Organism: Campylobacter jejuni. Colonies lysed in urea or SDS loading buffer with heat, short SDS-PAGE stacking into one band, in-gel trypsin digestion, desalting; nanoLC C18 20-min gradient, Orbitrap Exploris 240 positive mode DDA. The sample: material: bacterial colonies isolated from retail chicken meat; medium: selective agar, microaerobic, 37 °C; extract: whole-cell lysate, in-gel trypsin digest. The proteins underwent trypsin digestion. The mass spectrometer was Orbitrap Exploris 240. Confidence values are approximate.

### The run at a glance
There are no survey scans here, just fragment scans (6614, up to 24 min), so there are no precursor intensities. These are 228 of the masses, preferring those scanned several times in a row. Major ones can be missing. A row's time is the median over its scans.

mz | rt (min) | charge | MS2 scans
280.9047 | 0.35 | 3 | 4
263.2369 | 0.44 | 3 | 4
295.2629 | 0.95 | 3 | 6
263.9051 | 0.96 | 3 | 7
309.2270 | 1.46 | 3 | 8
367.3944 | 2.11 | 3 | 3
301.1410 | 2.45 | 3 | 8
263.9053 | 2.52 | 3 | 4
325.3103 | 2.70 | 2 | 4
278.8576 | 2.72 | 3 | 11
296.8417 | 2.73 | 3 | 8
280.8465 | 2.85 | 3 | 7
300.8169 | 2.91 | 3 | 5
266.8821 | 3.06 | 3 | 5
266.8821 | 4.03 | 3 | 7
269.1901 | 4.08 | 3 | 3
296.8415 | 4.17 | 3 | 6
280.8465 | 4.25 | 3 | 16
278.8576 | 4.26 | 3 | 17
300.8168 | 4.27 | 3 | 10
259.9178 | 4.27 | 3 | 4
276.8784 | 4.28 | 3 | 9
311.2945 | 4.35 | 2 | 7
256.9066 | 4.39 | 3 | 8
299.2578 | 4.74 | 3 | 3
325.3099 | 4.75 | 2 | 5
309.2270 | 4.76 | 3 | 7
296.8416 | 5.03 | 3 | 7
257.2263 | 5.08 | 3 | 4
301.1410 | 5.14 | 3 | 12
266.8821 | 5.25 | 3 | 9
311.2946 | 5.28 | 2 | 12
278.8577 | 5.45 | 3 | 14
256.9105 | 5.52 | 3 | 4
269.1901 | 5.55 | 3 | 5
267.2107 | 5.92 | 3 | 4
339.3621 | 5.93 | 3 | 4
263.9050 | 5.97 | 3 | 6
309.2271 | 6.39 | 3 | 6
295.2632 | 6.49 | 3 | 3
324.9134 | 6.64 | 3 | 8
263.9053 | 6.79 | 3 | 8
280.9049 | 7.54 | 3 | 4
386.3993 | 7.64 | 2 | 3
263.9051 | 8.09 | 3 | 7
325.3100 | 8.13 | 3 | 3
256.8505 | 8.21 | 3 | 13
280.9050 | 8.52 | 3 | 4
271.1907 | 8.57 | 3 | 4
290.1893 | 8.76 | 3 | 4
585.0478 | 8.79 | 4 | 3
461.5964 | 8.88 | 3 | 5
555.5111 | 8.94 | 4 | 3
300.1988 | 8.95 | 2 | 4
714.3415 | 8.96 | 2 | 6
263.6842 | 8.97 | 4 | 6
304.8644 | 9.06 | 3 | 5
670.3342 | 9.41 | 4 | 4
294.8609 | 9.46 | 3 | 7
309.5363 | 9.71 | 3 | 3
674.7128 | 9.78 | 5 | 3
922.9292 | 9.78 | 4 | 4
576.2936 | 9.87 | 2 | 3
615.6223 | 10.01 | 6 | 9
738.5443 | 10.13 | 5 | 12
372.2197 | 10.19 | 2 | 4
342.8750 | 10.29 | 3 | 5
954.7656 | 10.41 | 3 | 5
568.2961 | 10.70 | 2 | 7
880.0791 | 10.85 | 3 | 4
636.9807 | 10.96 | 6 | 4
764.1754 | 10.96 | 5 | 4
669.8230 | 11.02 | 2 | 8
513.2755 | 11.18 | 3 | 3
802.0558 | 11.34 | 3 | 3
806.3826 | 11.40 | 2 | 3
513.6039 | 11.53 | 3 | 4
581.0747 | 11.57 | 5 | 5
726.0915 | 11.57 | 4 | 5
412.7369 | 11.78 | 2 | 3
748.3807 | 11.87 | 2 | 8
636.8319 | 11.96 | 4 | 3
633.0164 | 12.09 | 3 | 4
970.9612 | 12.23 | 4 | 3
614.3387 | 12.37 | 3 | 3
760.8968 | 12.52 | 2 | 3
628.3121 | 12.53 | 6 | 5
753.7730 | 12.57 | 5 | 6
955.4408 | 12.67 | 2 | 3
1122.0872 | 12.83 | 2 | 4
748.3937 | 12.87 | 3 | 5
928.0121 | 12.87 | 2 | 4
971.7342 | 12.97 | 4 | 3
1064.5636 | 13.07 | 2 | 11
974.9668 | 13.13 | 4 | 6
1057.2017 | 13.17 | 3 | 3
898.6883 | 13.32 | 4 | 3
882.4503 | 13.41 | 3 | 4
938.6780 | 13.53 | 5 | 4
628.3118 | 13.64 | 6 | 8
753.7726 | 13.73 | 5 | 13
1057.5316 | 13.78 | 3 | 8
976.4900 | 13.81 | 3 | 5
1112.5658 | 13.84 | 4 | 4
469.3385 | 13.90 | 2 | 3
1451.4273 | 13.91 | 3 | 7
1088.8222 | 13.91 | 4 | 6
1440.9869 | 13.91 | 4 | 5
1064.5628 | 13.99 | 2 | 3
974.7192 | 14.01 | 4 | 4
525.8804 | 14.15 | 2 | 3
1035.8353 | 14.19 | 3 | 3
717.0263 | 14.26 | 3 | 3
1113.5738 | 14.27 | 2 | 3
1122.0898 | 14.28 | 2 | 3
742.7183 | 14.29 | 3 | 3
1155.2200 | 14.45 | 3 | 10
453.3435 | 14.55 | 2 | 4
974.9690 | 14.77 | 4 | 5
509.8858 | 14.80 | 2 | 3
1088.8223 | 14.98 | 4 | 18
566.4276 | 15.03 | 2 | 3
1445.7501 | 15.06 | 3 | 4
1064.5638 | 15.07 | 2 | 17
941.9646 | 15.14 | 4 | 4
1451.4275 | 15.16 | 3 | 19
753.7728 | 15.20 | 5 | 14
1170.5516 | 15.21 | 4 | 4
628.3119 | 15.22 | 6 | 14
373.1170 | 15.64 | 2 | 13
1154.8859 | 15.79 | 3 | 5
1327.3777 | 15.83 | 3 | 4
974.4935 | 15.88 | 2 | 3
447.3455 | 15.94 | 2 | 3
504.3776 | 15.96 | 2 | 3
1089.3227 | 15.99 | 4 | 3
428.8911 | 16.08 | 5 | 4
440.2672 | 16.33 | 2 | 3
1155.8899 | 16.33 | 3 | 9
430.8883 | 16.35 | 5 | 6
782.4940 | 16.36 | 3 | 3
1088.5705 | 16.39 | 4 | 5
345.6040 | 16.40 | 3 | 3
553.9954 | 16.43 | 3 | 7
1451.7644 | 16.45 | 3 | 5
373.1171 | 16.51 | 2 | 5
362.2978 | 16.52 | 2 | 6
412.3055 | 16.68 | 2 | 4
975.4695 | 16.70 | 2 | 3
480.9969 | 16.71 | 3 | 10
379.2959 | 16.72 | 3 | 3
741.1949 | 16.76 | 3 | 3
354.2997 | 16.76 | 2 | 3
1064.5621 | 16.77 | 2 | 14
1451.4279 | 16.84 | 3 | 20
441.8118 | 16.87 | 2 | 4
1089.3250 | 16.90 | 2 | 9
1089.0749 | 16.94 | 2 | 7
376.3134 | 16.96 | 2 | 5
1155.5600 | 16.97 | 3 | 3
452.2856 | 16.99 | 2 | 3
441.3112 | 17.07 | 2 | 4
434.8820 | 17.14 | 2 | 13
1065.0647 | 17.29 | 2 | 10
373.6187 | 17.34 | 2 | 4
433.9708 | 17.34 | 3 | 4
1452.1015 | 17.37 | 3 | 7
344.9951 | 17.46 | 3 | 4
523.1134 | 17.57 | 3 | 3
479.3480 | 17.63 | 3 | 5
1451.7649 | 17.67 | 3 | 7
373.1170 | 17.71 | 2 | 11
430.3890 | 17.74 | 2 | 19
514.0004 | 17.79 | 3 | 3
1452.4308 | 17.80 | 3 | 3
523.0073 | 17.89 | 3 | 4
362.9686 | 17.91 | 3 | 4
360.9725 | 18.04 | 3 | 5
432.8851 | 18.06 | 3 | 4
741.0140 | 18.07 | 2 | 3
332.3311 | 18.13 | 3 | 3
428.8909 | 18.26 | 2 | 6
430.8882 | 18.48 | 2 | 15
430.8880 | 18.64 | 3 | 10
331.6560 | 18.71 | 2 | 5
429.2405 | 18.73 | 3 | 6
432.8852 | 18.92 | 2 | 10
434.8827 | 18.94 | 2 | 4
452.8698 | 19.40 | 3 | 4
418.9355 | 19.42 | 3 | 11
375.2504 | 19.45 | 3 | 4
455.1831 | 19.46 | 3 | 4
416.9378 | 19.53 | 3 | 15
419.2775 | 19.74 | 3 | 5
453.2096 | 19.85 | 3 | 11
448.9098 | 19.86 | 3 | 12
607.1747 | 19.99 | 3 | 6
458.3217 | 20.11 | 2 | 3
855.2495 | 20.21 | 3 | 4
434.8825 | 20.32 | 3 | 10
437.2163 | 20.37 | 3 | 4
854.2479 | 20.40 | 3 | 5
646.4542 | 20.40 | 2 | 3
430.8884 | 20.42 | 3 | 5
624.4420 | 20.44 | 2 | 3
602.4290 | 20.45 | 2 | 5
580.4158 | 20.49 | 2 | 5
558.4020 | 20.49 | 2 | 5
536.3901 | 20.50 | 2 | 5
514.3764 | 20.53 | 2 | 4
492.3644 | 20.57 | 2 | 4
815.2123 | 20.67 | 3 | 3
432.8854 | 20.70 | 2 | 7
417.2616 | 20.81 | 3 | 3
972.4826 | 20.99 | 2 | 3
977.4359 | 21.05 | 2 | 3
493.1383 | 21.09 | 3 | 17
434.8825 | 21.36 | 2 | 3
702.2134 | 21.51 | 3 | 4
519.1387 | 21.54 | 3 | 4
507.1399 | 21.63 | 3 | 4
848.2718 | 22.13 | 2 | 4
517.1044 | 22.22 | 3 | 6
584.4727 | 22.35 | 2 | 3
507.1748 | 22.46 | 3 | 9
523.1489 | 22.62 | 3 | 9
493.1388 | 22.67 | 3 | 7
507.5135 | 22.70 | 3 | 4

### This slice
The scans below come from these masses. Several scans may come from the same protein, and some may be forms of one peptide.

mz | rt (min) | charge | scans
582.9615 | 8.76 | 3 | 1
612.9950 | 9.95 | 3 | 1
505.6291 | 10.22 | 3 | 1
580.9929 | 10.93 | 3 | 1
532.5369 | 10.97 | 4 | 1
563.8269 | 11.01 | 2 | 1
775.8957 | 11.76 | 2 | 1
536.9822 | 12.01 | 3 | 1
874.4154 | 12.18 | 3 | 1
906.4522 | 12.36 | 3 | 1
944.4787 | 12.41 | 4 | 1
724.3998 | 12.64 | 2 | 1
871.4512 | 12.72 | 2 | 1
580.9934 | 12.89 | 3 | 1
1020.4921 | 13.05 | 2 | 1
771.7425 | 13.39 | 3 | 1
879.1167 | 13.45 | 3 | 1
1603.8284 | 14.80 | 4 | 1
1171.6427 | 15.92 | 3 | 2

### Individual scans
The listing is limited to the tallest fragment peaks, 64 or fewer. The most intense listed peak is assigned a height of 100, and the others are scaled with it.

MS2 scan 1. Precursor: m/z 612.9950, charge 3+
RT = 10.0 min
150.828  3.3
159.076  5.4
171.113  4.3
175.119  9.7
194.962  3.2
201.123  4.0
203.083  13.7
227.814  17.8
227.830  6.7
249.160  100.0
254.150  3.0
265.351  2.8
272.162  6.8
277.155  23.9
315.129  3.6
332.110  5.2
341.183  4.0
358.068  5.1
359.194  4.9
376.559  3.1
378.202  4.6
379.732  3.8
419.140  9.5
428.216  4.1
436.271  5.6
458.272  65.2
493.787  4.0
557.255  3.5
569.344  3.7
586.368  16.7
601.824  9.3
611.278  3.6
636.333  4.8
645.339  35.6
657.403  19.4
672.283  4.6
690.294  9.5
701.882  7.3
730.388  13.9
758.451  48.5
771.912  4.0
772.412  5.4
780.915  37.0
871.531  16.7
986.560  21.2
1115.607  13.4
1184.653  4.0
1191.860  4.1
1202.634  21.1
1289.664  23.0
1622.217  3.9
Peak annotations: [(159.076, "int(TG)"), (171.113, "int(GL)"), (175.119, "y1"), (201.123, "int(LS)"), (249.160, "a2"), (254.150, "int(ITG-H2O)"), (272.162, "int(ITG)"), (277.155, "b2"), (332.110, "int(SED)"), (359.194, "int(TGLS)"), (378.202, "b3"), (379.732, "y7 2+"), (419.140, "int(SSED)"), (436.271, "y8 2+"), (458.272, "y4"), (493.787, "y9 2+"), (569.344, "y5-NH3"), (586.368, "y5"), (601.824, "y11 2+"), (636.333, "y12-H2O 2+"), (645.339, "y12 2+"), (657.403, "y6"), (701.882, "y13 2+"), (730.388, "y14 2+"), (758.451, "y7"), (771.912, "y15-H2O 2+"), (772.412, "y15-H2O 2+ isotope"), (780.915, "y15 2+"), (871.531, "y8"), (986.560, "y9"), (1115.607, "y10"), (1202.634, "y11"), (1289.664, "y12")]
Matches: {"YITGLSSEDITAKPSVR": "99%"}
From: Large ribosomal subunit protein uL2 (rplB, Q9PLX4)

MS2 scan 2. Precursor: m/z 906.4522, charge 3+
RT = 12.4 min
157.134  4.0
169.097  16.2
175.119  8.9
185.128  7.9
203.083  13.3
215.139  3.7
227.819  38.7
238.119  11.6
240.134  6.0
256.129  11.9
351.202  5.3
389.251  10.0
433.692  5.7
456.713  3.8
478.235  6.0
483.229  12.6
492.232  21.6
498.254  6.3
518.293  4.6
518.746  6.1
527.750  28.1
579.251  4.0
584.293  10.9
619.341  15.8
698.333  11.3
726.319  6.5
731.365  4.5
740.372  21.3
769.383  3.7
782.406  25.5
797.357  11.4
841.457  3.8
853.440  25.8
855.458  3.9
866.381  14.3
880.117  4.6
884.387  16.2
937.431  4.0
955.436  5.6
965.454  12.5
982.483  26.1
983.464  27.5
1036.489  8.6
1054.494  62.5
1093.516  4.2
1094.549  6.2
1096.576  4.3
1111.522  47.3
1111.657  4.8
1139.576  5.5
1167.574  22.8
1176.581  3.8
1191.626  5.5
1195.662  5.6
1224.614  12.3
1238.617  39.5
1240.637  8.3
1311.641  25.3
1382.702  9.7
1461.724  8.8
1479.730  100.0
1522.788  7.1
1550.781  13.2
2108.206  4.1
Peak annotations: [(157.134, "int(AI-CO)"), (169.097, "b2"), (175.119, "y1"), (185.128, "int(AI)"), (215.139, "int(TI)"), (238.119, "int(PAS-H2O)"), (240.134, "int(APA)"), (256.129, "int(PAS)"), (389.251, "y3"), (433.692, "b9-H2O 2+"), (483.229, "b10-H2O 2+"), (492.232, "b10 2+"), (498.254, "int(PASLE)"), (518.293, "y4"), (518.746, "b11-H2O 2+"), (527.750, "b11 2+"), (579.251, "b6"), (584.293, "b12 2+"), (619.341, "y5"), (726.319, "b7"), (731.365, "y13-H2O 2+"), (740.372, "y13 2+"), (782.406, "y6"), (797.357, "b8"), (853.440, "y7"), (866.381, "b9-H2O"), (884.387, "b9"), (965.454, "b10-H2O"), (982.483, "y8"), (983.464, "b10"), (1036.489, "b11-H2O"), (1054.494, "b11"), (1093.516, "y9-H2O"), (1111.522, "y9"), (1167.574, "b12"), (1224.614, "y10"), (1238.617, "b13"), (1311.641, "y11"), (1461.724, "y13-H2O"), (1479.730, "y13"), (1550.781, "y14")]
Matches: {"APTHGDFASVAIAPASLEEAYTETIR": "99%"}
From: 2-oxoglutarate synthase subunit alpha (F2N06_04670, A0A698FEY2)

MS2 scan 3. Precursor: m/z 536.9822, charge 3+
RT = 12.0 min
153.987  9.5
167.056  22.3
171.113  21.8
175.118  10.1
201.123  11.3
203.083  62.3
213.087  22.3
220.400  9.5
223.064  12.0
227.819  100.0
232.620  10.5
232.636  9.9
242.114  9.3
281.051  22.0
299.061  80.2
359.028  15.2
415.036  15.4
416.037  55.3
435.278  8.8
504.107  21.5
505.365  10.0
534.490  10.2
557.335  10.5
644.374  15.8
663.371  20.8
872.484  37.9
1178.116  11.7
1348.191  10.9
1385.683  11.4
Peak annotations: [(171.113, "b2"), (175.118, "y1"), (557.335, "y9 2+"), (644.374, "y5"), (663.371, "y11 2+"), (872.484, "y7")]
Matches: {"AVLPDLKDIEIINR": "90%"}
From: 2-oxoglutarate synthase subunit alpha (F2N06_04670, A0A698FEY2)

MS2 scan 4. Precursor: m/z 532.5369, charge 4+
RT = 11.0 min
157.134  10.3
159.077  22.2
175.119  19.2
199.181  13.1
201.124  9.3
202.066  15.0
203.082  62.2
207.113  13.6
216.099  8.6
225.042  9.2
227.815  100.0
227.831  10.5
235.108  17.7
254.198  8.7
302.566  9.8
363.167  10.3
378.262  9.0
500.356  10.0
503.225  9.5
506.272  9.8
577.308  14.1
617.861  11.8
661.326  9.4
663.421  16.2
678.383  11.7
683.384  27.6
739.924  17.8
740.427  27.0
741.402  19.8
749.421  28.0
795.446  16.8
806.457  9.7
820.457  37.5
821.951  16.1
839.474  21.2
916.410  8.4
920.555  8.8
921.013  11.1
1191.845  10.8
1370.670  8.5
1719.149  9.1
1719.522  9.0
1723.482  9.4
Peak annotations: [(159.077, "b2"), (175.119, "y1"), (216.099, "b3"), (363.167, "int(YAQ)"), (500.356, "y4"), (503.225, "b6-H2O"), (617.861, "y10 2+"), (663.421, "y5"), (683.384, "y11 2+"), (739.924, "y12 2+"), (740.427, "y12 2+ isotope"), (795.446, "y13-NH3 2+"), (839.474, "y14 2+"), (920.555, "y7"), (921.013, "y15 2+")]
Matches: {"SAGAYAQLMGKEEKYVILR": "99%"}
From: Large ribosomal subunit protein uL2 (rplB, Q9PLX4)

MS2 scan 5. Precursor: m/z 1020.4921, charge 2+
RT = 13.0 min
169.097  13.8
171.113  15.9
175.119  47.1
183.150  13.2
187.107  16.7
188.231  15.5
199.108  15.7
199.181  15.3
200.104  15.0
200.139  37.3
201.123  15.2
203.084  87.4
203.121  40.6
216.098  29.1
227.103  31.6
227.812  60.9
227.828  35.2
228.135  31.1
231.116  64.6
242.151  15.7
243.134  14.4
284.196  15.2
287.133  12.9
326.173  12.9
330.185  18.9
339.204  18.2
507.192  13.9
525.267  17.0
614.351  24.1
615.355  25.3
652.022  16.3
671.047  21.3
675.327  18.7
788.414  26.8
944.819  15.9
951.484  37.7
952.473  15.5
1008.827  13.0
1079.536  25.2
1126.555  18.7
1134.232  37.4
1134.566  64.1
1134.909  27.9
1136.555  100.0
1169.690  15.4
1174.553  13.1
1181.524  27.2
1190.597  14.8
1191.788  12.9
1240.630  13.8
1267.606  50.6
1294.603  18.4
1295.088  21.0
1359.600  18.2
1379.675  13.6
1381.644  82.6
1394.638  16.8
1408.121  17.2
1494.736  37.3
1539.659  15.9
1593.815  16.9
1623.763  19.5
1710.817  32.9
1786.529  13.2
Peak annotations: [(175.119, "y1"), (203.121, "a2"), (231.116, "b2"), (287.133, "y2-NH3"), (330.185, "b3"), (675.327, "y5"), (788.414, "y6"), (951.484, "y7"), (1079.536, "y8"), (1136.555, "y9"), (1267.606, "y10"), (1381.644, "y11"), (1494.736, "y12"), (1623.763, "b14"), (1710.817, "y14")]
Matches: {"VMVSELNMGQYLEEIER": "99%"}
From: 2-oxoglutarate synthase subunit alpha (F2N06_04670, A0A698FEY2)

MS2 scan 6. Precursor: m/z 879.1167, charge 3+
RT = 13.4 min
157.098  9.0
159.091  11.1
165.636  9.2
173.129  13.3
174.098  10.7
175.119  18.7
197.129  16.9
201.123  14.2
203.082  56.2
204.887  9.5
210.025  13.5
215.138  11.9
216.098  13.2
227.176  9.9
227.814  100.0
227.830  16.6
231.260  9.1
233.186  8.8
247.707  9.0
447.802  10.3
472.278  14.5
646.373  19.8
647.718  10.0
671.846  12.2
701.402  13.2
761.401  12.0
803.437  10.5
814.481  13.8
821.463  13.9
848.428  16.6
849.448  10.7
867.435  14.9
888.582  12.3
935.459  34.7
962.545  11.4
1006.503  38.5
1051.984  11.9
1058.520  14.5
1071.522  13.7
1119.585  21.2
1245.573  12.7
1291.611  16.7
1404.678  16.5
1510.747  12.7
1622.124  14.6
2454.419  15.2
Peak annotations: [(175.119, "y1"), (215.138, "a2"), (646.373, "y6"), (761.401, "y7"), (803.437, "b7"), (848.428, "y8"), (935.459, "y9"), (1006.503, "y10"), (1119.585, "y11")]
Matches: {"IEKFDAVENIDEIIASSDGIMVAR": "90%"}
From: Pyruvate kinase (pyk, A0A698FK31)

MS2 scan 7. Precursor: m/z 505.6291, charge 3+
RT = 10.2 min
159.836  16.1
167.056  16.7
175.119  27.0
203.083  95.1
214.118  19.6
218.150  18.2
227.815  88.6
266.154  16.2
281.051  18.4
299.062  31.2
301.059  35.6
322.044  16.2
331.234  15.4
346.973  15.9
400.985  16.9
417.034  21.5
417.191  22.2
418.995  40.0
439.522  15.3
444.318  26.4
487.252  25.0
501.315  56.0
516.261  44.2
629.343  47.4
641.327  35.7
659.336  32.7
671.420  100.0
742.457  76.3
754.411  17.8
Peak annotations: [(218.150, "y2"), (331.234, "y3"), (417.191, "b3"), (444.318, "y4"), (516.261, "b4"), (629.343, "b5")]
Matches: {"MREVIATGNVLIAK": "90%"}
From: 2-oxoglutarate synthase subunit alpha (F2N06_04670, A0A698FEY2)

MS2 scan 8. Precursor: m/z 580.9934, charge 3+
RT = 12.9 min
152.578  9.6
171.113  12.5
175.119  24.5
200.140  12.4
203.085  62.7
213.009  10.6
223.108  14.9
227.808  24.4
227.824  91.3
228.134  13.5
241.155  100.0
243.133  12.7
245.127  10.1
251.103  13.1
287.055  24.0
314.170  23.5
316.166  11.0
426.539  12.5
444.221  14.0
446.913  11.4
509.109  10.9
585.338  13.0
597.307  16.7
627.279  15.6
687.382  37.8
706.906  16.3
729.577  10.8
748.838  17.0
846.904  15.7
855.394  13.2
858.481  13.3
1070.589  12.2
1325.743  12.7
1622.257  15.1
Peak annotations: no ion series assigned
Matches: unidentified

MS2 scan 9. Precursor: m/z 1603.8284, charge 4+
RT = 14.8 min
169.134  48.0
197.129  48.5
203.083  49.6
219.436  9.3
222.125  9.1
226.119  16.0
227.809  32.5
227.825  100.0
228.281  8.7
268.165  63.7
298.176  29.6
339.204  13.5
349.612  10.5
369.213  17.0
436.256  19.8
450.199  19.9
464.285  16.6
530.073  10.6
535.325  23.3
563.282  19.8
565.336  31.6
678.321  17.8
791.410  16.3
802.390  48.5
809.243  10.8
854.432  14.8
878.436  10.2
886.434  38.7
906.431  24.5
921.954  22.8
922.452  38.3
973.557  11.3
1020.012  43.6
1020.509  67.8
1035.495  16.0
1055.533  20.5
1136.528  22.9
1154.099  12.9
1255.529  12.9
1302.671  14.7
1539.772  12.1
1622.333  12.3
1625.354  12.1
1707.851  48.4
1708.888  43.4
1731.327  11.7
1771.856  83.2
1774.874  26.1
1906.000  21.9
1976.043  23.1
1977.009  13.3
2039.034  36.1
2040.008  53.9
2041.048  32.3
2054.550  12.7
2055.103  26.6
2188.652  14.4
Peak annotations: no ion series assigned
Matches: unassigned

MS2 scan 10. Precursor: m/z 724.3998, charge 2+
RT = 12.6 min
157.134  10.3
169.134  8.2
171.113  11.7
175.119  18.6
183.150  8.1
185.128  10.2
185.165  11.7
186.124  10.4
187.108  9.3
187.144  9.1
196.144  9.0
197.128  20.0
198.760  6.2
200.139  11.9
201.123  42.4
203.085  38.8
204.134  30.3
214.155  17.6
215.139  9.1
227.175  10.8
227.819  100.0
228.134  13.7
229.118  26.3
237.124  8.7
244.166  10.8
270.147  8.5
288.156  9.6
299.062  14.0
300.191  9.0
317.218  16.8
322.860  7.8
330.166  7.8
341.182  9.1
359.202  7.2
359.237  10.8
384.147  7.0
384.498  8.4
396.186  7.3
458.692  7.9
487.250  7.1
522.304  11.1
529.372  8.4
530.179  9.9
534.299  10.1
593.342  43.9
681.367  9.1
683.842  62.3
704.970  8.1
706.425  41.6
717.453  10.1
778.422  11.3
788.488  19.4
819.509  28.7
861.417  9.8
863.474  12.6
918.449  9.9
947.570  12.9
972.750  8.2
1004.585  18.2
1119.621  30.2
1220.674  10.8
Peak annotations: [(175.119, "y1"), (201.123, "a2"), (229.118, "b2"), (330.166, "b3"), (359.237, "y3"), (522.304, "y4"), (593.342, "y5"), (706.425, "y6"), (819.509, "y7"), (947.570, "y8"), (1004.585, "y9")]
Matches: {"DLTNGQLIAYIAR": "99%"}
From: Fumarate reductase flavoprotein subunit (F2N06_02280, A0A6C7UNA9)

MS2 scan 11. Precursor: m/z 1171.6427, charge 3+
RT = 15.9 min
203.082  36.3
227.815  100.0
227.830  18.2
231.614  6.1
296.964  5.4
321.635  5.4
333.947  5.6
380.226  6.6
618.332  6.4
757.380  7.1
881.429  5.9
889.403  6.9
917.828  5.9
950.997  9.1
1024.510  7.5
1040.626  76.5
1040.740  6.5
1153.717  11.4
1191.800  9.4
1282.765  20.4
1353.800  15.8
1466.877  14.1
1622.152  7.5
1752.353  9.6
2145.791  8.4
Peak annotations: [(618.332, "y5"), (889.403, "b10"), (1040.626, "y9"), (1153.717, "y10"), (1282.765, "y11"), (1353.800, "y12"), (1466.877, "y13")]
Matches: {"SMTASSGPGISLKAEQIGLAFIAEIPLVIVNVMR": "60%"}
From: 2-oxoglutarate synthase subunit alpha (F2N06_04670, A0A698FEY2), if the peptide is right

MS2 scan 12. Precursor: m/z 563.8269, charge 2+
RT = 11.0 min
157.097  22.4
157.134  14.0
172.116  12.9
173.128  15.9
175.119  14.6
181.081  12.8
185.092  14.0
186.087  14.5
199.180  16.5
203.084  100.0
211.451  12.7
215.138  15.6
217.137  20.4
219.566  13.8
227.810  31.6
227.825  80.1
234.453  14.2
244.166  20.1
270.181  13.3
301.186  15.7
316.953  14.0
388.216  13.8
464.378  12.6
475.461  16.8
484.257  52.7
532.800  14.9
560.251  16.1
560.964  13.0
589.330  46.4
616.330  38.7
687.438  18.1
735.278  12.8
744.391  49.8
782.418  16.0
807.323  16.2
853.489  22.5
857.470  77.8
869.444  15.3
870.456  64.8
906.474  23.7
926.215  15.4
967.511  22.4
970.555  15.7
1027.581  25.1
Peak annotations: [(157.097, "b2"), (244.166, "y2"), (270.181, "b3"), (301.186, "y3"), (388.216, "y4"), (616.330, "y6"), (744.391, "y7"), (857.470, "y8"), (970.555, "y9"), (1027.581, "y10")]
Matches: {"VGILQDISGPK": "99%"}
From: Pyruvate kinase (pyk, A0A698FK31)

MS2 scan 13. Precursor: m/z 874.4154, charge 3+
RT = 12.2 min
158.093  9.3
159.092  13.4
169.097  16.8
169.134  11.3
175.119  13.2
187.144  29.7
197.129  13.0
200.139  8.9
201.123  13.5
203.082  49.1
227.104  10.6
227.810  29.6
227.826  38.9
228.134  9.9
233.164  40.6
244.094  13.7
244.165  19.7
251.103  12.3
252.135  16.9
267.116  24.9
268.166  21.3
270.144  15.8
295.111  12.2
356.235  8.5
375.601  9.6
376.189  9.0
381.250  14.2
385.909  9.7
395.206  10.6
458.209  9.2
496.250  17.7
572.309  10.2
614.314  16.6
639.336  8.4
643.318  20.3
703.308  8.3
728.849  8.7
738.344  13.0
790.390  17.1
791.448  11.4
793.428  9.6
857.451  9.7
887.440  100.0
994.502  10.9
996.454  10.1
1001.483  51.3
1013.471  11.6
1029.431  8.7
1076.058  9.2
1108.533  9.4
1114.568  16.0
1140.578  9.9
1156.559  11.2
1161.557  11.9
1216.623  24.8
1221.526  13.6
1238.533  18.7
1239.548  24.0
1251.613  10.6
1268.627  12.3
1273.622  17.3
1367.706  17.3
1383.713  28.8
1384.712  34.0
Peak annotations: [(158.093, "y1-NH3"), (175.119, "y1"), (251.103, "a2"), (252.135, "int(PAT-H2O)"), (270.144, "int(PAT)"), (395.206, "y3"), (496.250, "y4"), (643.318, "y5"), (738.344, "b6"), (790.390, "y6"), (887.440, "y7"), (1001.483, "y8"), (1114.568, "y9"), (1238.533, "b11"), (1383.713, "y12"), (1384.712, "y12 isotope")]
Matches: {"DYKPYAAGENEPATLNPFFTGYR": "90%"}
From: 2-oxoglutarate synthase subunit alpha (F2N06_04670, A0A698FEY2)

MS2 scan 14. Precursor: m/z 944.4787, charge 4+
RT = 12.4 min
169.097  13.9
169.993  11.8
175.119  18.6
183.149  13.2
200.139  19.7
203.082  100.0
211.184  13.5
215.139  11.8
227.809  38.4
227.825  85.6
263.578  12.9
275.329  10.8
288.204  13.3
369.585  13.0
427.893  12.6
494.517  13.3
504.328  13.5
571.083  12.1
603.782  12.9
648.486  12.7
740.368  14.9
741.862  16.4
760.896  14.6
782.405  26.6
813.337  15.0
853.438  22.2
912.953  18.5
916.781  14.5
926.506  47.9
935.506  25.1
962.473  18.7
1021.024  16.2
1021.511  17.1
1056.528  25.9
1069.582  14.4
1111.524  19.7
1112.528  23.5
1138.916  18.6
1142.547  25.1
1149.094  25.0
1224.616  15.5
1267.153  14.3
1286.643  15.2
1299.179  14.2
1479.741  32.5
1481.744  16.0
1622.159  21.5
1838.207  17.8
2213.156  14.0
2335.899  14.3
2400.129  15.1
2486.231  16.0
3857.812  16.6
Compared with scan 2, this peptide measures about 1057.55 Da heavier. The peaks in common include that scan's y1, y6, y7, y9, y10, y13 and y13 2+. Moved by the same mass, divided by the ion's charge: that scan's b10 2+ to 1021.024 (b20 2+ here), b11 2+ to 1056.528 (b21 2+ here).
Peak annotations: [(175.119, "y1"), (288.204, "y2"), (740.368, "y13 2+"), (782.405, "y6"), (853.438, "y7"), (962.473, "b19-H2O 2+"), (1021.024, "b20 2+"), (1056.528, "b21 2+"), (1111.524, "y9"), (1112.528, "y9 isotope"), (1224.616, "y10"), (1267.153, "b26-H2O 2+"), (1479.741, "y13")]
Matches: {"VAQGDLFQAKAPTHGDFASVAIAPASLEEAYTETIR": "90%"}
From: 2-oxoglutarate synthase subunit alpha (F2N06_04670, A0A698FEY2)

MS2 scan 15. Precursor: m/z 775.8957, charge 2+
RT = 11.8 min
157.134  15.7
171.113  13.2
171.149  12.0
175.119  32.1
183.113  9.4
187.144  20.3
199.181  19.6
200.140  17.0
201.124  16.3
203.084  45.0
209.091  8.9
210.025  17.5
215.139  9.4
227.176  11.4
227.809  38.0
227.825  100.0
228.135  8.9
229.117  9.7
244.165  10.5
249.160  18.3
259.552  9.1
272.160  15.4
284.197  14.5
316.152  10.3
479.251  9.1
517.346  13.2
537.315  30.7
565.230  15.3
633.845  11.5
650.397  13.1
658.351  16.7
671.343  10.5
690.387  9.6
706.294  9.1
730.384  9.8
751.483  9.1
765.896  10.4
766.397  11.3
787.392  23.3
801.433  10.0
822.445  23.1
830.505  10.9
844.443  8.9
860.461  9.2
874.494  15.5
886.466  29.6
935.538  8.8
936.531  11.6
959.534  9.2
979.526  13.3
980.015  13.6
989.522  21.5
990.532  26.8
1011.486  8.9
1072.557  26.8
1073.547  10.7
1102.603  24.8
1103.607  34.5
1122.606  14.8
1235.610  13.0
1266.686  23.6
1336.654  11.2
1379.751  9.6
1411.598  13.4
Peak annotations: [(175.119, "y1"), (187.144, "a2"), (215.139, "b2"), (479.251, "b4"), (658.351, "y6"), (787.392, "y7"), (886.466, "y8"), (1072.557, "y9"), (1235.610, "y10"), (1336.654, "y11")]
Matches: {"TLTYWVEGESLPR": "99%"}
From: Fumarate reductase flavoprotein subunit (F2N06_02280, A0A6C7UNA9)

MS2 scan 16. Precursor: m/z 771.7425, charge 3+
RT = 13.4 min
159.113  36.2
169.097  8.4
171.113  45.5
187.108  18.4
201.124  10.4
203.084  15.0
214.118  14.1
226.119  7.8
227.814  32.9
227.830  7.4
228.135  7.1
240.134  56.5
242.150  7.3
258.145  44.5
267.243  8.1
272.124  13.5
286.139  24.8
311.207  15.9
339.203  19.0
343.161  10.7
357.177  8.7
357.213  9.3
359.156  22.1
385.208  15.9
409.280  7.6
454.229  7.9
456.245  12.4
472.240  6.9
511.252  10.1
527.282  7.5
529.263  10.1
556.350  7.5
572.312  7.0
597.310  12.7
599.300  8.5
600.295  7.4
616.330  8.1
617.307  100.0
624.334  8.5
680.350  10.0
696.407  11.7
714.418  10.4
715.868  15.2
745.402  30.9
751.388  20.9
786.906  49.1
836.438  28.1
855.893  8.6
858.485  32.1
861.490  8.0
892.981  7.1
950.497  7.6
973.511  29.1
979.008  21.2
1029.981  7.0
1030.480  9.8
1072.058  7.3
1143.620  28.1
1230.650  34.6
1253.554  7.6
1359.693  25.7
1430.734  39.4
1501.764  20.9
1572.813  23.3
Peak annotations: [(159.113, "int(SV-CO)"), (169.097, "int(SV-H2O)"), (171.113, "b2"), (187.108, "int(SV)"), (201.124, "int(LS)"), (203.084, "int(AM)"), (214.118, "int(AAA)"), (240.134, "b3-H2O"), (242.150, "int(VAA)"), (258.145, "b3"), (272.124, "int(VGD)"), (286.139, "int(GDI)"), (339.203, "b4-H2O"), (343.161, "int(AAAE)"), (357.213, "b4"), (359.156, "int(SVGD)"), (385.208, "int(VGDI)"), (511.252, "b6-H2O"), (529.263, "b6"), (572.312, "y11 2+"), (617.307, "y6"), (624.334, "b7-H2O"), (680.350, "y13 2+"), (715.868, "y14 2+"), (745.402, "y7"), (751.388, "y15 2+"), (786.906, "y16 2+"), (836.438, "y17 2+"), (858.485, "y8"), (892.981, "y18 2+"), (950.497, "y19 2+"), (973.511, "y9"), (979.008, "y20 2+"), (1072.058, "y22 2+"), (1143.620, "y11"), (1230.650, "y12"), (1359.693, "y13"), (1430.734, "y14"), (1501.764, "y15"), (1572.813, "y16")]
Matches: {"GLSVGDIVAAAESGLDIKPGNAMK": "99%"}
From: Large ribosomal subunit protein uL2 (rplB, Q9PLX4)

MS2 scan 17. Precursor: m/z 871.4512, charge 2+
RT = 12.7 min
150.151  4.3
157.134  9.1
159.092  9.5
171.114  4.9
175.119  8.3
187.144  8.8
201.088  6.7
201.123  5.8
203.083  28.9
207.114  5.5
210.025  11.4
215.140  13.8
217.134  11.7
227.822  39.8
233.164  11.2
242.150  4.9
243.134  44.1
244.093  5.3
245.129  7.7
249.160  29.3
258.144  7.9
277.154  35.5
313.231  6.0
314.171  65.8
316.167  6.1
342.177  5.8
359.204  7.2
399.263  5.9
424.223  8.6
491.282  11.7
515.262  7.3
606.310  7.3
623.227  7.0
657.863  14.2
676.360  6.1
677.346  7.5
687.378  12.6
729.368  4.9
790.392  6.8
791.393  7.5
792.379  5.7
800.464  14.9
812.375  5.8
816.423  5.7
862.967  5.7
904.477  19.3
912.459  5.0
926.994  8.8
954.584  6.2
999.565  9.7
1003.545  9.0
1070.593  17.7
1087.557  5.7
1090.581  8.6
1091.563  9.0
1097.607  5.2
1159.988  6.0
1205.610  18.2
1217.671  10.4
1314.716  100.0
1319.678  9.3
Peak annotations: [(249.160, "a2"), (277.154, "b2"), (424.223, "b3"), (491.282, "y5"), (676.360, "y7"), (791.393, "y8"), (904.477, "y9"), (1003.545, "y10"), (1090.581, "y11"), (1205.610, "y12")]
Matches: {"LYFIDSVIDANSGTVK": "98%"}
From: Multidrug efflux RND transporter periplasmic adaptor subunit CmeA (cmeA, A0A695LCQ7)

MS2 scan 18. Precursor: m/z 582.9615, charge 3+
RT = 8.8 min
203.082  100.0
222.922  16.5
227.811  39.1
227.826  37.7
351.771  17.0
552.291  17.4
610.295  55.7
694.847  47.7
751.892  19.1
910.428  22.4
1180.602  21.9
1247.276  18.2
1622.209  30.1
Peak annotations: [(610.295, "y5"), (694.847, "y12 2+"), (910.428, "b9"), (1180.602, "y10")]
Matches: {"GSTIAHDVEVKYNASR": "90%"}
From: Small ribosomal subunit protein uS5 (rpsE, Q9PLY8)

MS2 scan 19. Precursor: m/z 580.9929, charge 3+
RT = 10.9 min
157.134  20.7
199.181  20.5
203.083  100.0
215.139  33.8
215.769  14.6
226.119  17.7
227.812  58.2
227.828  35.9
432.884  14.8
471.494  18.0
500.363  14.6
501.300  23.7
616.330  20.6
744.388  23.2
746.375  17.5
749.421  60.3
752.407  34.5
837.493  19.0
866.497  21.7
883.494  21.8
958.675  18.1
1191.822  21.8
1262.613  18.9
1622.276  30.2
Peak annotations: [(215.139, "a2"), (501.300, "y5"), (616.330, "y6"), (744.388, "y7"), (749.421, "y14 2+"), (752.407, "b7-H2O"), (883.494, "b8")]
Matches: {"ELNTRVGILQDISGPK with an M+1 precursor": "90%"}
From: Pyruvate kinase (pyk, A0A698FK31)

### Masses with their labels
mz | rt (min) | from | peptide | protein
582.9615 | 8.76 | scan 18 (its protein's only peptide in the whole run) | GSTIAHDVEVKYNASR | rpsE (rests on one peptide)
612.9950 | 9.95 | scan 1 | YITGLSSEDITAKPSVR | rplB
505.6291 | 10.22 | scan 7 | MREVIATGNVLIAK | 2-oxoglutarate synthase subunit alpha (A0A698FEY2)
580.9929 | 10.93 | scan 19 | ELNTRVGILQDISGPK with an M+1 precursor | pyk
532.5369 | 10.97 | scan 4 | SAGAYAQLMGKEEKYVILR | rplB
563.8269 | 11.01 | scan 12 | VGILQDISGPK | pyk
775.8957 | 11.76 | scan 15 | TLTYWVEGESLPR | Fumarate reductase flavoprotein subunit (A0A6C7UNA9)
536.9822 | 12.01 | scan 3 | AVLPDLKDIEIINR | 2-oxoglutarate synthase subunit alpha (A0A698FEY2)
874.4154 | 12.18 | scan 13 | DYKPYAAGENEPATLNPFFTGYR | 2-oxoglutarate synthase subunit alpha (A0A698FEY2)
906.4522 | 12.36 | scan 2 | APTHGDFASVAIAPASLEEAYTETIR | 2-oxoglutarate synthase subunit alpha (A0A698FEY2)
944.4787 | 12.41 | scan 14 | VAQGDLFQAKAPTHGDFASVAIAPASLEEAYTETIR | 2-oxoglutarate synthase subunit alpha (A0A698FEY2)
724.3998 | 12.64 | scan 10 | DLTNGQLIAYIAR | Fumarate reductase flavoprotein subunit (A0A6C7UNA9)
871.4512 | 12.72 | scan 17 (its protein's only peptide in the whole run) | LYFIDSVIDANSGTVK | cmeA (rests on one peptide)
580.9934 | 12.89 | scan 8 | no label | -
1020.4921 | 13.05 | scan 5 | VMVSELNMGQYLEEIER | 2-oxoglutarate synthase subunit alpha (A0A698FEY2)
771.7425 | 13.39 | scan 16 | GLSVGDIVAAAESGLDIKPGNAMK | rplB
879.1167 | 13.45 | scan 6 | IEKFDAVENIDEIIASSDGIMVAR | pyk
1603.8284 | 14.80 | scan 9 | no label | -
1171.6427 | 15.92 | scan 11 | SMTASSGPGISLKAEQIGLAFIAEIPLVIVNVMR (uncertain) | 2-oxoglutarate synthase subunit alpha (A0A698FEY2), if the peptide is right

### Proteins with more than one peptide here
- Scans 1, 4 and 16: 3 peptides of Large ribosomal subunit protein uL2 (rplB, Q9PLX4). These scans cover residues 15-31, 109-132 and 158-176 of its 276 residues.
- Scans 2, 3, 5, 7, 13 and 14: 6 peptides of 2-oxoglutarate synthase subunit alpha (F2N06_04670, A0A698FEY2). These scans cover residues 1-14, 117-152, 179-192, 201-223 and 327-343 of its 374 residues. Scan 11 may belong here too.
- Scans 6, 12 and 19: 3 peptides of Pyruvate kinase (pyk, A0A698FK31). These scans cover residues 57-72 and 223-246 of its 480 residues.
- Scans 10 and 15: 2 peptides of Fumarate reductase flavoprotein subunit (F2N06_02280, A0A6C7UNA9). These scans cover residues 198-210 and 570-582 of its 663 residues.